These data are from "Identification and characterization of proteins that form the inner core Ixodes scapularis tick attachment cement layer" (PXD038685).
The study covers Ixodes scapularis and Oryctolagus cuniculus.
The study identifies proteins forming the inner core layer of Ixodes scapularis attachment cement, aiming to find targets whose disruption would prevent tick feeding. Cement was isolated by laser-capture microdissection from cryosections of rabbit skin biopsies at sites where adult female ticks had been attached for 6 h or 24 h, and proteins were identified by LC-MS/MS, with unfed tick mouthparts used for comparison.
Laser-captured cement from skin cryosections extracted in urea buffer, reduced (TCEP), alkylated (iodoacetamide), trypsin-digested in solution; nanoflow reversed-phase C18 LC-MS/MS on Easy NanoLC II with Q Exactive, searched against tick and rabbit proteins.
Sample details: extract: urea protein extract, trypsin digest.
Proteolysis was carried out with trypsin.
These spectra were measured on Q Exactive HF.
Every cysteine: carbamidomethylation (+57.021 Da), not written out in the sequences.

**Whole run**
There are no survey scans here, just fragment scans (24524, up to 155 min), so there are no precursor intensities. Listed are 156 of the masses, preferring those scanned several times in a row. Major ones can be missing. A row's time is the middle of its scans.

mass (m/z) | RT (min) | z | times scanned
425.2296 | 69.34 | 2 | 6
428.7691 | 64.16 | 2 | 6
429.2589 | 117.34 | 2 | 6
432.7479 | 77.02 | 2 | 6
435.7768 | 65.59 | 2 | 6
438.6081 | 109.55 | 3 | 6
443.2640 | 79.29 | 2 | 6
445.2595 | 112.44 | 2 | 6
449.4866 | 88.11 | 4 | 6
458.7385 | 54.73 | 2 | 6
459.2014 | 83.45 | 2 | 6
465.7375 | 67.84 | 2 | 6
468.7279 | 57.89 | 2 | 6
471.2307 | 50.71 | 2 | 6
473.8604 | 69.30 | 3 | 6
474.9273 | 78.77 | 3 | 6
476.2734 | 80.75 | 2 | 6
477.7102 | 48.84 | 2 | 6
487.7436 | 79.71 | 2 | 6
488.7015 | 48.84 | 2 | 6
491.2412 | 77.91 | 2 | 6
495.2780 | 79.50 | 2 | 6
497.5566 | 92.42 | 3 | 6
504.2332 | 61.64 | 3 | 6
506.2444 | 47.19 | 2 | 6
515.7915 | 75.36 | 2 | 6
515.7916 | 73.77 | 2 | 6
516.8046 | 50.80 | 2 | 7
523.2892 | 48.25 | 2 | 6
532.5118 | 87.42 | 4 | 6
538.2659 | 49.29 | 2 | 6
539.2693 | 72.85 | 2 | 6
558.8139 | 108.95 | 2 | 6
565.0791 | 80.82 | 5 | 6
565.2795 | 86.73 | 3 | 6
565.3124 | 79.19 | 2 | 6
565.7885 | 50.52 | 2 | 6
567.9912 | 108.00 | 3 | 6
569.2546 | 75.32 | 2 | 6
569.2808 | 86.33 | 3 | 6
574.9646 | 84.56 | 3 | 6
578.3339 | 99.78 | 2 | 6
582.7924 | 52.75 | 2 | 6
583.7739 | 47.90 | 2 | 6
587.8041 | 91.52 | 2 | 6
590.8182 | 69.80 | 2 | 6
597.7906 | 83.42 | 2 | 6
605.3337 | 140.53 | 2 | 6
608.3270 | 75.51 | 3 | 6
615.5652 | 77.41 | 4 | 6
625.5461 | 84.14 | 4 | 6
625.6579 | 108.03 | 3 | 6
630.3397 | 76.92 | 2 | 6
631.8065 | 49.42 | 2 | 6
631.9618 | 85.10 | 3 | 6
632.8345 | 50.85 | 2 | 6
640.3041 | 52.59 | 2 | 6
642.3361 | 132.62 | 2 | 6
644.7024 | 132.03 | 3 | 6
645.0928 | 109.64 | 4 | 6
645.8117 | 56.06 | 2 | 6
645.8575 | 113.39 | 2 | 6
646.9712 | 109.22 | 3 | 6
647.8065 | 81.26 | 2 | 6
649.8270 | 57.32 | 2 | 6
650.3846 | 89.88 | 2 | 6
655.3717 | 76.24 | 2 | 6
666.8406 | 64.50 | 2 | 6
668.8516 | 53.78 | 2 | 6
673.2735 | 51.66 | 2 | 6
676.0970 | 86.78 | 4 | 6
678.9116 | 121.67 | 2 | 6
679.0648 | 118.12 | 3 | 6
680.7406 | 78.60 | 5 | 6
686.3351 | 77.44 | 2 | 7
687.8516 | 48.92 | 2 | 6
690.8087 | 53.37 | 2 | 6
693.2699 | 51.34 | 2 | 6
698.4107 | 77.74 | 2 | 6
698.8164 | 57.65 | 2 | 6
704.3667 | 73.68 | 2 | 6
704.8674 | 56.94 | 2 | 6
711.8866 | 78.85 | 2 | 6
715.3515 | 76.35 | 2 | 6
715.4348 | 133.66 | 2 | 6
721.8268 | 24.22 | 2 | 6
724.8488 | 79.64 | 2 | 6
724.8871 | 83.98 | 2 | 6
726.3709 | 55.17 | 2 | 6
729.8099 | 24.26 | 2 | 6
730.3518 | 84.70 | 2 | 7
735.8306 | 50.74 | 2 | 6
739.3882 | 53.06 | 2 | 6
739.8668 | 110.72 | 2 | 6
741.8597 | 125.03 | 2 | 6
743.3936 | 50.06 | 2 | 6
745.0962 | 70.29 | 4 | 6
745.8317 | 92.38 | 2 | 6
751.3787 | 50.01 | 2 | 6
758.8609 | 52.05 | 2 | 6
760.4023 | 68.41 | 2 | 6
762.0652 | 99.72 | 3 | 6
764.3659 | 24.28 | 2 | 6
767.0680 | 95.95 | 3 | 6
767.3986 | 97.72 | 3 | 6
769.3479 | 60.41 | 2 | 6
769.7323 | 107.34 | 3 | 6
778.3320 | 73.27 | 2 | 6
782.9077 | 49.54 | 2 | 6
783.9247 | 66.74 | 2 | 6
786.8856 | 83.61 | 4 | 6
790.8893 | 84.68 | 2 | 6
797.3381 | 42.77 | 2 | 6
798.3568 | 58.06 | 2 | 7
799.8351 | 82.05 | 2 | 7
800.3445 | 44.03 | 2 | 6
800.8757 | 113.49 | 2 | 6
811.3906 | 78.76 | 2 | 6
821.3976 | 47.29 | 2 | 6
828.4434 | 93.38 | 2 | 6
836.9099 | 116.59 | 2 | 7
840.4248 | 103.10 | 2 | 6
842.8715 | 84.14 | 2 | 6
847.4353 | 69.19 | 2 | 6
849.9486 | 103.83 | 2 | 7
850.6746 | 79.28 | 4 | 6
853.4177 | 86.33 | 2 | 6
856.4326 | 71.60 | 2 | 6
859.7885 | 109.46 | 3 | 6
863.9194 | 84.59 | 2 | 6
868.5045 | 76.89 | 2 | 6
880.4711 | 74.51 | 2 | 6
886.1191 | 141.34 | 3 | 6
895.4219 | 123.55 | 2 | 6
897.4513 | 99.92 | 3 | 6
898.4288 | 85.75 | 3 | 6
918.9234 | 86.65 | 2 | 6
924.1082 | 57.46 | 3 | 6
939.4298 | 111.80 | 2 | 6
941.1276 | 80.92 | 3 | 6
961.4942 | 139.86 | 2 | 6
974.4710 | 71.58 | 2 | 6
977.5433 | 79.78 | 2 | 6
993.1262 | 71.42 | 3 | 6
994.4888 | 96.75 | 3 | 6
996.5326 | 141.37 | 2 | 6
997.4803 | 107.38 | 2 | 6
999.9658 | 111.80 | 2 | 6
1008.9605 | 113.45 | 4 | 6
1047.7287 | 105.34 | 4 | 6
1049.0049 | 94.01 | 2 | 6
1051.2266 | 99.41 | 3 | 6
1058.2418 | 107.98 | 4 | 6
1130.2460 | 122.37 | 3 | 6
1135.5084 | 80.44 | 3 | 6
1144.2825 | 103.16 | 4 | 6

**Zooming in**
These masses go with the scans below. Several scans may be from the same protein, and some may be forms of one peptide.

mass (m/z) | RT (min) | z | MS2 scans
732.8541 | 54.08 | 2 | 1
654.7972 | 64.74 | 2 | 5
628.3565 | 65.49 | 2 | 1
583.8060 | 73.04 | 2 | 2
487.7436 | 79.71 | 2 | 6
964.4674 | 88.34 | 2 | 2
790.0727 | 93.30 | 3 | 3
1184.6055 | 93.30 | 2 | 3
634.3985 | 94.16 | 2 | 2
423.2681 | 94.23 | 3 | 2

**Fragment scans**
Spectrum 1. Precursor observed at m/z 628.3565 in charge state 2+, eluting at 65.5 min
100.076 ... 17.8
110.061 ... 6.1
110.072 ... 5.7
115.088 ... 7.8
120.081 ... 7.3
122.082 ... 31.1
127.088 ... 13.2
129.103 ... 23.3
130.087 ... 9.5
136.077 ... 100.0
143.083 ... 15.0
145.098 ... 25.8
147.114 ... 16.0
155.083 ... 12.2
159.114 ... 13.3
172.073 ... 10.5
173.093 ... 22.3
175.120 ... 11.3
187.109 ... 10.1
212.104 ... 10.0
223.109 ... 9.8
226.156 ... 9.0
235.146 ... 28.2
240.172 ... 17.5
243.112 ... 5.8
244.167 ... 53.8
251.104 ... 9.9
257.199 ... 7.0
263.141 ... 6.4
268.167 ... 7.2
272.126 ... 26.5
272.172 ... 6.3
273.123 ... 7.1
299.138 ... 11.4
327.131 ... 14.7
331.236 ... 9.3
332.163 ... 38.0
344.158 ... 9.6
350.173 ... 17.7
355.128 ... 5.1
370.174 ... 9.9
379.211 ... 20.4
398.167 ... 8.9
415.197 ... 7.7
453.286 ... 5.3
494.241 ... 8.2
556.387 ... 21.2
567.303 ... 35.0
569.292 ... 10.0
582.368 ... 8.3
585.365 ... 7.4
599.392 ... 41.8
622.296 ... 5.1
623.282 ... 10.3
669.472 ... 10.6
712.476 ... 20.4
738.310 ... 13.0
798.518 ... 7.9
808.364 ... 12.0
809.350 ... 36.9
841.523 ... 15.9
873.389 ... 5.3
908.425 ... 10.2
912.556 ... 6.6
Suggested sequence: ATGNAELPK[Carbamyl]ALK 90%
Explained peaks:
- y5+, 599.392
- a2+, 145.098
- y1-H2O+, 129.103
- b2+, 173.093
- y6+, 712.476
- y1+, 147.114
- y7+, 841.523
- b4-NH3+, 327.131
- b2-H2O+, 155.083
- b3-H2O+, 212.104
- b4+, 344.158
- y1-NH3+, 130.087
- y3+, 331.236
- b5-NH3+, 398.167
- y5-NH3+, 582.368
- b5+, 415.197
- TGN internal, 273.123
- y8+, 912.556
- GNA internal, 243.112
- LPK[Carbamyl]A internal, 453.286

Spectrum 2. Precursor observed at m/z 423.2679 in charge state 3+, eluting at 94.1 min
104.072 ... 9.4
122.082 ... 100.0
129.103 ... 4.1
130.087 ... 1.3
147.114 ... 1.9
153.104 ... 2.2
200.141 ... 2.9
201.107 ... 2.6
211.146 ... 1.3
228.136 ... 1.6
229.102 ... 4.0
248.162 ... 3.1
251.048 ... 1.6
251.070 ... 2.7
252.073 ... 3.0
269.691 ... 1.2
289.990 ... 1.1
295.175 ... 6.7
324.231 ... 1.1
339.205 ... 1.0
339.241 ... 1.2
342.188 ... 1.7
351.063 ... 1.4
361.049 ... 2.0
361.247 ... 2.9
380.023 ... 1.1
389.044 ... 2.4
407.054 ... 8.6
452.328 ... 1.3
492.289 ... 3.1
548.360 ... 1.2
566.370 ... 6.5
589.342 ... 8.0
Suggested sequence: NLKPLLPMLTK 99%
Explained peaks:
- y5+, 589.342
- y5++, 295.175
- b5+, 566.370
- y1-H2O+, 129.103
- y2+, 248.162
- y4+, 492.289
- a2+, 200.141
- y3+, 361.247
- y1+, 147.114
- LPM internal, 342.188
- b2+, 228.136
- y1-NH3+, 130.087
- LKPL internal, 452.328
- LKP internal, 339.241
- b5-H2O+, 548.360
- PLL internal, 324.231
- b3-NH3+, 339.205

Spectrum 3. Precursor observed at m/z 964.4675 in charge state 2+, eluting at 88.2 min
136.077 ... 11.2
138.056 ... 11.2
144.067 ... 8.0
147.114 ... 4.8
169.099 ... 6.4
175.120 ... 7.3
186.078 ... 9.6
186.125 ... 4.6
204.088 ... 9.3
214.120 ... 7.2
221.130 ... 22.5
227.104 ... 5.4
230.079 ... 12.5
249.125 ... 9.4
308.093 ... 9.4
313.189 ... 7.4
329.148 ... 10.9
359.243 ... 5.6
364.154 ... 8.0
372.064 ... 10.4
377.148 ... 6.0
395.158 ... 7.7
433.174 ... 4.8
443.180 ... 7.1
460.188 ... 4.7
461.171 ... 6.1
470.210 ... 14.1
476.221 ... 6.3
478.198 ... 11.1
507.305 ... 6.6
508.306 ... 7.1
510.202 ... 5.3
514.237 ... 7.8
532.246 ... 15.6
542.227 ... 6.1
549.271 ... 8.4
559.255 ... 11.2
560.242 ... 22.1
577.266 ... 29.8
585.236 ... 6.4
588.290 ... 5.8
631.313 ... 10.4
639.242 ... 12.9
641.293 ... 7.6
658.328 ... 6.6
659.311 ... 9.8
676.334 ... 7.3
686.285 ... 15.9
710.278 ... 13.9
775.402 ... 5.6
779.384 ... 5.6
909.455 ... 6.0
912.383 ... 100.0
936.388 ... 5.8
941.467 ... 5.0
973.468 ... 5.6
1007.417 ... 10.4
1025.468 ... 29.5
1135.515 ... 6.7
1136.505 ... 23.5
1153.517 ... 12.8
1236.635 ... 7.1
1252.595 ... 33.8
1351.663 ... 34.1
Suggested sequence: TFDNVVVQLPETDCYK 99%
Explained peaks:
- y7+, 912.383
- y11+, 1351.663
- y10+, 1252.595
- b5+, 577.266
- y8+, 1025.468
- y9-NH3+, 1136.505
- a2+, 221.130
- b5-NH3+, 560.242
- y5+, 686.285
- y3+, 470.210
- y9+, 1153.517
- DN internal, 230.079
- Y immonium, 136.077
- b5-H2O+, 559.255
- b4+, 478.198
- DNV internal, 329.148
- b6-NH3+, 659.311
- b2+, 249.125
- a5+, 549.271
- b3+, 364.154
- NVV internal, 313.189
- b6+, 676.334
- NV internal, 214.120
- PETD internal, 443.180
- y9-H2O+, 1135.515
- b6-H2O+, 658.328
- y4+, 585.236
- FDNV internal, 476.221
- b4-NH3+, 461.171
- FDN internal, 377.148
- b7+, 775.402
- PE internal, 227.104
- y1+, 147.114
- b4-H2O+, 460.188
- NV-CO internal, 186.125

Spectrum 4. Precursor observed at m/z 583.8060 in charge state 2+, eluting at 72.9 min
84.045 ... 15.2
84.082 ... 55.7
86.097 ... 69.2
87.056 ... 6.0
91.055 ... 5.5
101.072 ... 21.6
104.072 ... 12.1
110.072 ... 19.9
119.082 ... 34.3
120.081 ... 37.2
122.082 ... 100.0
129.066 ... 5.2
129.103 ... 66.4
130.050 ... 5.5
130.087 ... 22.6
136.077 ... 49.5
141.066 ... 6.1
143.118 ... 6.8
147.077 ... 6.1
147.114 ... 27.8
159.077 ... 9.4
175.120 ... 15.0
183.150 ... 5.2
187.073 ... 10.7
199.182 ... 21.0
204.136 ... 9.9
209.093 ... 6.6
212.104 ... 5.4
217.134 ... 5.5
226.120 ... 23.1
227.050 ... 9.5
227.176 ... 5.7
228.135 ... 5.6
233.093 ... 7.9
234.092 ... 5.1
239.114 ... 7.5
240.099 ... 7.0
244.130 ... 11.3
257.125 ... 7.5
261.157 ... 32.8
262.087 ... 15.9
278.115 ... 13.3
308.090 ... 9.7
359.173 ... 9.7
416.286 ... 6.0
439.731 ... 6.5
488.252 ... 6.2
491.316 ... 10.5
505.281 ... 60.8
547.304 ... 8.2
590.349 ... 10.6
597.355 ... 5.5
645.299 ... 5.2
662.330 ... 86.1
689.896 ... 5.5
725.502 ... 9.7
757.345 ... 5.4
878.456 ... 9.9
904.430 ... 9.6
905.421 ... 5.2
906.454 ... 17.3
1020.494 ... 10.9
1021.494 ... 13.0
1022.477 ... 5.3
Suggested sequence: YNLRDPFNK 99%
Explained peaks:
- b5+, 662.330
- L/I immonium, 86.097
- y1-H2O+, 129.103
- y4+, 505.281
- K-NH3 immonium, 84.082
- Y immonium, 136.077
- F immonium, 120.081
- y2+, 261.157
- y1+, 147.114
- y1-NH3+, 130.087
- b7+, 906.454
- b2+, 278.115
- b8+ iso1, 1021.494
- y2-NH3+, 244.130
- b8+, 1020.494
- a7+, 878.456
- PFN internal, 359.173
- b4+, 547.304
- y4-NH3+, 488.252
- N immonium, 87.056
- NL internal, 228.135
- b5-NH3+, 645.299

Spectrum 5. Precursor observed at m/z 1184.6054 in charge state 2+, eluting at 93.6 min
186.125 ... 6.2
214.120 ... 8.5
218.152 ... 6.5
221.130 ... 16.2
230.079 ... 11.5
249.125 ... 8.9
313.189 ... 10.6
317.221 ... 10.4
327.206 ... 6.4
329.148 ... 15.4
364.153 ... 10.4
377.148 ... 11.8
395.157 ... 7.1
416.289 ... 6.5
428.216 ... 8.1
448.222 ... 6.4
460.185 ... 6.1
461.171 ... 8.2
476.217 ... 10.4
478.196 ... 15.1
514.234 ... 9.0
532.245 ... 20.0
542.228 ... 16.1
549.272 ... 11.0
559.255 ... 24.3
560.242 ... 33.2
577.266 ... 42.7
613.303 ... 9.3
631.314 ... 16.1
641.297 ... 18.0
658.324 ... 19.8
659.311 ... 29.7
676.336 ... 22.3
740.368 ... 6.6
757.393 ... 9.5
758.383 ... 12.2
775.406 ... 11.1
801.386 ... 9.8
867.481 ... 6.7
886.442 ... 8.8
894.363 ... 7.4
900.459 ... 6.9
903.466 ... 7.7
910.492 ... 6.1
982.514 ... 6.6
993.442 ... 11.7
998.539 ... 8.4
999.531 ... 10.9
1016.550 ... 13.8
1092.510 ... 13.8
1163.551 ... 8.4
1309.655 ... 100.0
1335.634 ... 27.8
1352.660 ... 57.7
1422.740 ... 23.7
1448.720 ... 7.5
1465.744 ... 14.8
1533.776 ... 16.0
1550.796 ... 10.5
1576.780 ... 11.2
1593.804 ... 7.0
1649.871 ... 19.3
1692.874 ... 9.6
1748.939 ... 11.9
Compared with scan 3, this peptide measures about 440.28 Da heavier. Recurring here: scan 3's b2+, b3+, b4+, b5+, b6+ and b7+. Shifted by that mass: that scan's y3+ to 910.492 (y7+ here), y7+ to 1352.660 (y11+ here), y8+ to 1465.744 (y12+ here), y9+ to 1593.804 (y13+ here), y10+ to 1692.874 (y14+ here).
Suggested sequence: TFDNVVVQLPETDCYK[Carbamyl]VVAK 75%
Explained peaks:
- y11+, 1352.660
- b5+, 577.266
- b5-NH3+, 560.242
- b6-NH3+, 659.311
- y11-NH3+, 1335.634
- b5-H2O+, 559.255
- b6+, 676.336
- b6-H2O+, 658.324
- a2+, 221.130
- DNV internal, 329.148
- b4+, 478.196
- y12+, 1465.744
- b9+, 1016.550
- b7-NH3+, 758.383
- FDN internal, 377.148
- DN internal, 230.079
- y13-NH3+, 1576.780
- b7+, 775.406
- a5+, 549.272
- NVV internal, 313.189
- FDNV internal, 476.217
- y3+, 317.221
- b3+, 364.153
- y14+, 1692.874
- b7-H2O+, 757.393
- b2+, 249.125
- b8-NH3+, 886.442
- NV internal, 214.120
- b9-H2O+, 998.539
- b4-NH3+, 461.171
- DNVV internal, 428.216
- b8+, 903.466
- y12-NH3+, 1448.720
- y13+, 1593.804
- y2+, 218.152
- y4+, 416.289
- VVQ internal, 327.206
- NV-CO internal, 186.125
- b4-H2O+, 460.185
- y7+, 910.492

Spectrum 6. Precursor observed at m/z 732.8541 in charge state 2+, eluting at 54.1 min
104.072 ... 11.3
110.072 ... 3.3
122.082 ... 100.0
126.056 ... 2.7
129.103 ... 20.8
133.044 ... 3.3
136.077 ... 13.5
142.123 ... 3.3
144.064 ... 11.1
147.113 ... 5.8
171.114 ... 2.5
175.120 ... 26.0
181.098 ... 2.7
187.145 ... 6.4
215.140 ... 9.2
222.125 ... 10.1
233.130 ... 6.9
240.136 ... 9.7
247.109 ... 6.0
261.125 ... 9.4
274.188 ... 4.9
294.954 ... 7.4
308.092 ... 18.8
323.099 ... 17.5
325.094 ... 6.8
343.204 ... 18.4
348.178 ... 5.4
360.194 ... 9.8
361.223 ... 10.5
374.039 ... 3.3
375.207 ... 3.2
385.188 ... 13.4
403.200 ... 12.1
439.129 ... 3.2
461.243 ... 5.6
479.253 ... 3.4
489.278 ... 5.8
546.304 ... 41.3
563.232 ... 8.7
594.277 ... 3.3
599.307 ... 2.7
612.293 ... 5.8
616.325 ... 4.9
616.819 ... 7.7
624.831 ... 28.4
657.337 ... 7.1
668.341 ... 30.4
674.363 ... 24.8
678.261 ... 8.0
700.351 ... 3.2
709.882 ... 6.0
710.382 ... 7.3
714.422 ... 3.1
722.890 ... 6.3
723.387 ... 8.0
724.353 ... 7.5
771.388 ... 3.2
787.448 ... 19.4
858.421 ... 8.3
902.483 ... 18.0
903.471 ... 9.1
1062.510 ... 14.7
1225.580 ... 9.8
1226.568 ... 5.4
Suggested sequence: [Gln->pyro-Glu]-QKYCDLQGQSVR 99%
Explained peaks:
- y5+, 546.304
- y1+, 175.120
- y6+, 674.363
- y7+, 787.448
- y8+, 902.483
- y9+, 1062.510
- Y immonium, 136.077
- b3-H2O+, 385.188
- b3+, 403.200
- y3+, 361.223
- b2-H2O+, 222.125
- y10+, 1225.580
- b2+, 240.136
- b4+, 563.232
- b5+, 678.261
- y6-NH3+, 657.337
- y4+, 489.278
- y2+, 274.188
- C(cam) immonium, 133.044
- YCD internal, 439.129
- a3+, 375.207

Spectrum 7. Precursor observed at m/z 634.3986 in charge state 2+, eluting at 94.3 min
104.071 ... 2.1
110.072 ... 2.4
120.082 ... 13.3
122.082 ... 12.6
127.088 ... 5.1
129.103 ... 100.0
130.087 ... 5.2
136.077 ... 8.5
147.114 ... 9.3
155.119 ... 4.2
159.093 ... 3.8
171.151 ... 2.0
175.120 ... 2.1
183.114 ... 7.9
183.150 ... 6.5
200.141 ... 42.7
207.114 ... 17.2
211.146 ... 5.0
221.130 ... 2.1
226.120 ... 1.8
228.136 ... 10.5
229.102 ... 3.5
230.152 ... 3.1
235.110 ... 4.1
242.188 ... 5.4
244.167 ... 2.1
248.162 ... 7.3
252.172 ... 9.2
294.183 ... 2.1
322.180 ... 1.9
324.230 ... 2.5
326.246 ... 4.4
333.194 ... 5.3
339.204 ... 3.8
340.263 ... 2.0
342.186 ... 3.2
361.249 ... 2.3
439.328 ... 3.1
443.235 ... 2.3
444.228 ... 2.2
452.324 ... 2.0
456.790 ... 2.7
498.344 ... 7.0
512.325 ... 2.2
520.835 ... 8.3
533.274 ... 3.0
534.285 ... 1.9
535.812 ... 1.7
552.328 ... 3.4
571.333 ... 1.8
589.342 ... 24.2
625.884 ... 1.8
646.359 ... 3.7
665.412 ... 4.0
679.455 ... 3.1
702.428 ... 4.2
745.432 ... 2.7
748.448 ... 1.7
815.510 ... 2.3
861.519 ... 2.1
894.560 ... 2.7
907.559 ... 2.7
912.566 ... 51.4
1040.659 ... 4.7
Same neutral mass as scan 2, in a different charge state and at about the same time. The peaks in common include that scan's b2+, y1+, y2+, y3+ and y5+.
Suggested sequence: NLKPLLPMLTK 99%
Explained peaks:
- y1-H2O+, 129.103
- y8+, 912.566
- a2+, 200.141
- y5+, 589.342
- b2+, 228.136
- y1+, 147.114
- y9++, 520.835
- y2+, 248.162
- PL-CO internal, 183.150
- LK internal, 242.188
- y1-NH3+, 130.087
- PL internal, 211.146
- y9+, 1040.659
- y6+, 702.428
- PLLPML internal, 665.412
- b3-NH3+, 339.204
- PM internal, 229.102
- PLLPM internal, 552.328
- LPM internal, 342.186
- b6+, 679.455
- y2-H2O+, 230.152
- b8+, 907.559
- y8++, 456.790
- y8-H2O+, 894.560
- PLL internal, 324.230
- PMLT internal, 443.235
- y7+, 815.510
- y3+, 361.249
- y9-NH3++, 512.325
- LKPL internal, 452.324
- y5-H2O+, 571.333
- precursor-NH3++, 625.884

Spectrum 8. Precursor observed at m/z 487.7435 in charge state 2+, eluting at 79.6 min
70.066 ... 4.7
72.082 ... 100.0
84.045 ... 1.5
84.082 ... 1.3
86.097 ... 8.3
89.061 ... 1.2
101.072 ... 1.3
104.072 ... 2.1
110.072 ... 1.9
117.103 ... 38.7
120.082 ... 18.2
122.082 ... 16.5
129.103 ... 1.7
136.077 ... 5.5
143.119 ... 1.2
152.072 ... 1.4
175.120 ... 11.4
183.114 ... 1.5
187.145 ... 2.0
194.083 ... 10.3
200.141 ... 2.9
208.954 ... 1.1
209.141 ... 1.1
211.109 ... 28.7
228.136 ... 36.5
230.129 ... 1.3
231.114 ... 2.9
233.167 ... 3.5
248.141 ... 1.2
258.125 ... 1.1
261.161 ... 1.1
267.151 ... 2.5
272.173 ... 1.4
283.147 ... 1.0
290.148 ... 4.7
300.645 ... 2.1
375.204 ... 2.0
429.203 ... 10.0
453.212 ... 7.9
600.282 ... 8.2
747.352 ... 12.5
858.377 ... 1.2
Suggested sequence: VQFFYDR 99%
Explained peaks:
- V immonium, 72.082
- b2+, 228.136
- b2-NH3+, 211.109
- F immonium, 120.082
- y5+, 747.352
- y1+, 175.120
- y6-H2O++, 429.203
- y4+, 600.282
- y3+, 453.212
- Y immonium, 136.077
- y2+, 290.148
- a2+, 200.141
- y4++, 300.645
- b3+, 375.204
- Q-NH3 immonium, 84.045
- Q immonium, 101.072
- y6-NH3+, 858.377

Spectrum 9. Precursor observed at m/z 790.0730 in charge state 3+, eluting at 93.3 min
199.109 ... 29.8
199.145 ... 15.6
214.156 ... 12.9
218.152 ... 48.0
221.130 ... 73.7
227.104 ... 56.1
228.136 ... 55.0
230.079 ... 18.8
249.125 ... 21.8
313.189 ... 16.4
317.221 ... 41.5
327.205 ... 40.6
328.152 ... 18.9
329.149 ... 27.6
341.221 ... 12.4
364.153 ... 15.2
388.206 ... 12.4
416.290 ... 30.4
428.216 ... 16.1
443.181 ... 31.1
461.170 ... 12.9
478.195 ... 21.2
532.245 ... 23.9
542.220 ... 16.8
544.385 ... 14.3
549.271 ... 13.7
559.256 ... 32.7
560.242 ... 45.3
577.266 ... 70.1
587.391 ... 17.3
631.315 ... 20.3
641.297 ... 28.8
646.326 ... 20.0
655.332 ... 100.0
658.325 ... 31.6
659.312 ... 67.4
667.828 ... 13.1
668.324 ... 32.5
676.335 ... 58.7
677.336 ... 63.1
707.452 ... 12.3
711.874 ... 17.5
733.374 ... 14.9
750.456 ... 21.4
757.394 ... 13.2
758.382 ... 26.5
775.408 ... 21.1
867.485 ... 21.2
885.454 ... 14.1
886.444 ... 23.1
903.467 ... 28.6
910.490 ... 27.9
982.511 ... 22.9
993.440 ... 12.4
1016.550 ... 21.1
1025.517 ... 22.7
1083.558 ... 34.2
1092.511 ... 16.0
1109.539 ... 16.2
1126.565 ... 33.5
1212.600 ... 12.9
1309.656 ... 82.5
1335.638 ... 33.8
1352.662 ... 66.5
Relative to scan 3, the neutral mass is about 440.28 Da heavier. Recurring here: scan 3's b2+, b3+, b4+, b5+, b6+ and b7+. Moved by the same mass: that scan's y1+ to 587.391 (y5+ here), y3+ to 910.490 (y7+ here), y4+ to 1025.517 (y8+ here), y5+ to 1126.565 (y9+ here), y7+ to 1352.662 (y11+ here).
Suggested sequence: TFDNVVVQLPETDCYK[Carbamyl]VVAK 90%
Explained peaks:
- a2+, 221.130
- b5+, 577.266
- b6-NH3+, 659.312
- y11+, 1352.662
- b6+, 676.335
- PE internal, 227.104
- VQ internal, 228.136
- y2+, 218.152
- b5-NH3+, 560.242
- y3+, 317.221
- VVQ internal, 327.205
- y11-NH3+, 1335.638
- y9+, 1126.565
- b5-H2O+, 559.256
- y11-NH3++, 668.324
- b6-H2O+, 658.325
- PETD internal, 443.181
- y4+, 416.290
- PE-CO internal, 199.109
- b8+, 903.467
- y7+, 910.490
- DNV internal, 329.149
- b7-NH3+, 758.382
- b8-NH3+, 886.444
- y8+, 1025.517
- b2+, 249.125
- y6+, 750.456
- b4+, 478.195
- b9+, 1016.550
- b7+, 775.408
- PET internal, 328.152
- DN internal, 230.079
- y5+, 587.391
- NVV internal, 313.189
- y9-NH3+, 1109.539
- DNVV internal, 428.216
- VV internal, 199.145
- b3+, 364.153
- y12++, 733.374
- b8-H2O+, 885.454
- a5+, 549.271
- b7-H2O+, 757.394
- y11-H2O++, 667.828
- b4-NH3+, 461.170
- VQL internal, 341.221

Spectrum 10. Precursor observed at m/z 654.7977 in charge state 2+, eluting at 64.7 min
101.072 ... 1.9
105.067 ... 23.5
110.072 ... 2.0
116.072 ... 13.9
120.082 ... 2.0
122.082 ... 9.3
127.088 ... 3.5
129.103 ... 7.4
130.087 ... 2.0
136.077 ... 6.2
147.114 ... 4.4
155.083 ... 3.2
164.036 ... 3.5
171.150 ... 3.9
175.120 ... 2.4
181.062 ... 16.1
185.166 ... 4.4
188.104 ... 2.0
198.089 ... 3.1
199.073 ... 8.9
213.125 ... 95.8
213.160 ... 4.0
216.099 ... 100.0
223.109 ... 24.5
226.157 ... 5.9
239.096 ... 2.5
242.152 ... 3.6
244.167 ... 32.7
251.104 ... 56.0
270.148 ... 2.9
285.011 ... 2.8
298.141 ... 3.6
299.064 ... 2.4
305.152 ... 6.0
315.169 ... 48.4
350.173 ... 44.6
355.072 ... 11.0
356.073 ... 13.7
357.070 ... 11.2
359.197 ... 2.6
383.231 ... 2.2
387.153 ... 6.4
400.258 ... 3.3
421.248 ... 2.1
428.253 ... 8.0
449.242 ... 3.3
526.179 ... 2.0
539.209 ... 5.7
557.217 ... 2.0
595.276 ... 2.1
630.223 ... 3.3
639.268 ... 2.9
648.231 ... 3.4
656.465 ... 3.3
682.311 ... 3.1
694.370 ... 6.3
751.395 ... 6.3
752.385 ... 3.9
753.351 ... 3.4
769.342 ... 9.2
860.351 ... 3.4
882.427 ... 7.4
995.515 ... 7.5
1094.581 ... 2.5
Suggested sequence: SYVVPSSDCTPP 90%
Explained peaks:
- y2+, 213.125
- b2+, 251.104
- b3+, 350.173
- a2+, 223.109
- y1+, 116.072
- PSSD internal, 387.153
- Y immonium, 136.077
- PSSDCT internal, 648.231
- y8+, 860.351
- b4+, 449.242
- VVPS internal, 383.231
- a4+, 421.248

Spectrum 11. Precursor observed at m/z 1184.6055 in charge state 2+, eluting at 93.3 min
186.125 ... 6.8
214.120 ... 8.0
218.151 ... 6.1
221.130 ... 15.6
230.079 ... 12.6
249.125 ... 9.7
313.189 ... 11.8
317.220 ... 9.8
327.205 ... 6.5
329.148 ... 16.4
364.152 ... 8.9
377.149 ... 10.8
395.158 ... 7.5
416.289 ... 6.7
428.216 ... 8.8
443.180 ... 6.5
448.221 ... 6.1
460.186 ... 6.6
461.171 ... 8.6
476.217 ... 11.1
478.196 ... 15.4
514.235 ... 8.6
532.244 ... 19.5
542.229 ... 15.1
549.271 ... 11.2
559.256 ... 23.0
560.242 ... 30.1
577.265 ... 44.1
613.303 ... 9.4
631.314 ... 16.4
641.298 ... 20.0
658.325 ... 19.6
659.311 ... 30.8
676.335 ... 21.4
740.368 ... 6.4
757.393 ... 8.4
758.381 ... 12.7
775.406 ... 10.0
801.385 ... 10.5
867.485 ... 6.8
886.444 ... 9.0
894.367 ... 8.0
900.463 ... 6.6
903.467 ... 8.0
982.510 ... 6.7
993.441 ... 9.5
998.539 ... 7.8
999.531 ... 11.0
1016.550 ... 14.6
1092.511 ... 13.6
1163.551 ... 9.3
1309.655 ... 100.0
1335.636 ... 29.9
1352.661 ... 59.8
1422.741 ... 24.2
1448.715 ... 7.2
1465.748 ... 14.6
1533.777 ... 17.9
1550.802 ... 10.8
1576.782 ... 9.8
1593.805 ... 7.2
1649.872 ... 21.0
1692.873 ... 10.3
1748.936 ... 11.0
The same neutral mass and time as scan 9, whose b6+, b7+, b8+, b9+, y2+, y3+, y4+ and y11+ recur. So it is probably the same peptide, although on its own this scan gives no match.
Suggested sequence: no confident match

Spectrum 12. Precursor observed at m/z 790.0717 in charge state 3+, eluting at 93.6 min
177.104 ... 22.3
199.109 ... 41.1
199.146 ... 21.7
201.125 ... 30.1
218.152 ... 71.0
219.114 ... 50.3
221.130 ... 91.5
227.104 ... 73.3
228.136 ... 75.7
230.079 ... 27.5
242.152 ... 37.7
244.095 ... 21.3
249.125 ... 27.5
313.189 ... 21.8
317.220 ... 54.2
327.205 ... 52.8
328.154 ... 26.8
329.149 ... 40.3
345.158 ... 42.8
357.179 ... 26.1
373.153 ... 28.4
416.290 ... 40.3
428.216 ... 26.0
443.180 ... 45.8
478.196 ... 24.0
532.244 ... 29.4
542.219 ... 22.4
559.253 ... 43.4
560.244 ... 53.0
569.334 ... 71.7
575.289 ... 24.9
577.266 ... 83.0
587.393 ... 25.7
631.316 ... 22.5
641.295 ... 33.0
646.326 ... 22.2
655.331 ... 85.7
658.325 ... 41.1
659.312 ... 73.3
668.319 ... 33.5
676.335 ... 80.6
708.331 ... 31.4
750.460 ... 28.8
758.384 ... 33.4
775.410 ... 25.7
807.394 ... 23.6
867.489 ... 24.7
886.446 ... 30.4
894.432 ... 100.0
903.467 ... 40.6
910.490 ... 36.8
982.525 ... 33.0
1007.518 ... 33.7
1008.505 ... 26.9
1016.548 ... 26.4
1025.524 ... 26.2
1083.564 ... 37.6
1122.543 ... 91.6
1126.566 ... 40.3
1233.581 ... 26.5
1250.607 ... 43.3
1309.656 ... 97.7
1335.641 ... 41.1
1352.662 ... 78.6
Same precursor as scan 9 and at about the same time. The peaks in common include scan 9's y3+, y4+, y5+, y6+, y7+, y8+, y9+ and y11+.
Suggested sequence: TFDNVVVQLPETDCYK[Carbamyl]VVAK 90%
Explained peaks:
- a2+, 221.130
- b5+, 577.266
- b6+, 676.335
- y11+, 1352.662
- VQ internal, 228.136
- PE internal, 227.104
- b6-NH3+, 659.312
- y2+, 218.152
- y3+, 317.220
- b5-NH3+, 560.244
- VVQ internal, 327.205
- PETD internal, 443.180
- b5-H2O+, 559.253
- y11-NH3+, 1335.641
- PE-CO internal, 199.109
- b6-H2O+, 658.325
- b8+, 903.467
- y4+, 416.290
- DNV internal, 329.149
- y9+, 1126.566
- QL internal, 242.152
- y7+, 910.490
- y11-NH3++, 668.319
- b7-NH3+, 758.384
- b8-NH3+, 886.446
- y2-NH3+, 201.125
- y6+, 750.460
- b2+, 249.125
- DN internal, 230.079
- PET internal, 328.154
- b9+, 1016.548
- y8+, 1025.524
- DNVV internal, 428.216
- b7+, 775.410
- y5+, 587.393
- b4+, 478.196
- NVV internal, 313.189
- VV internal, 199.146

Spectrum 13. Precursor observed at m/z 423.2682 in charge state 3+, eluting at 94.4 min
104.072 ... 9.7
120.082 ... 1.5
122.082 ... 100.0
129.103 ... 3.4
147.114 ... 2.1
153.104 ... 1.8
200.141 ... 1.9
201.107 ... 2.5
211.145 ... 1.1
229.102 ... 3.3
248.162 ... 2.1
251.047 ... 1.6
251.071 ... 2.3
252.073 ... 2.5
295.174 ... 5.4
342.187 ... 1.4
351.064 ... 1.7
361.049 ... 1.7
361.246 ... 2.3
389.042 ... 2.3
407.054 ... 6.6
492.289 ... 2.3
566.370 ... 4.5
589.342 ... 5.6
Same neutral mass as scan 7, at another charge and at about the same time. Recurring here: scan 7's y1+, y2+, y3+ and y5+.
Suggested sequence: NLKPLLPMLTK 99%
Explained peaks:
- y5+, 589.342
- y5++, 295.174
- b5+, 566.370
- y1-H2O+, 129.103
- y3+, 361.246
- y4+, 492.289
- y1+, 147.114
- y2+, 248.162
- a2+, 200.141

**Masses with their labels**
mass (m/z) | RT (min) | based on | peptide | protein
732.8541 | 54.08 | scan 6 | [Gln->pyro-Glu]-QKYCDLQGQSVR | Hemelipoglycoprotein, putative (B7Q406)
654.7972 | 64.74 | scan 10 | SYVVPSSDCTPP | Hemelipoglycoprotein, putative (B7Q406)
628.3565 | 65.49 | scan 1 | ATGNAELPK[Carbamyl]ALK | Hemelipoglycoprotein, putative (B7Q406)
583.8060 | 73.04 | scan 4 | YNLRDPFNK | Hemelipoglycoprotein, putative (B7Q406)
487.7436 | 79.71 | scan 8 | VQFFYDR | Hemelipoglycoprotein, putative (B7Q406)
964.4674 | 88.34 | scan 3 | TFDNVVVQLPETDCYK | Hemelipoglycoprotein, putative (B7Q406)
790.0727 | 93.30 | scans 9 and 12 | TFDNVVVQLPETDCYK[Carbamyl]VVAK | Hemelipoglycoprotein, putative (B7Q406)
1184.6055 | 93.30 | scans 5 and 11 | TFDNVVVQLPETDCYK[Carbamyl]VVAK (uncertain) | Hemelipoglycoprotein, putative (B7Q406), if the peptide is right
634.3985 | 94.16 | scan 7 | NLKPLLPMLTK | Hemelipoglycoprotein, putative (B7Q406)
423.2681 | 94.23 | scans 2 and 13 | NLKPLLPMLTK | Hemelipoglycoprotein, putative (B7Q406)

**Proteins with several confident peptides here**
- Scans 1, 2, 3, 4, 6, 7, 8, 9, 10, 12 and 13: 8 peptides of Hemelipoglycoprotein, putative (IscW_ISCW021709, B7Q406). These scans cover residues 1134-1140, 1232-1240, 1276-1286, 1372-1403, 1417-1428 and 1545-1556 of its 1556 residues. Scan 5 may belong here too.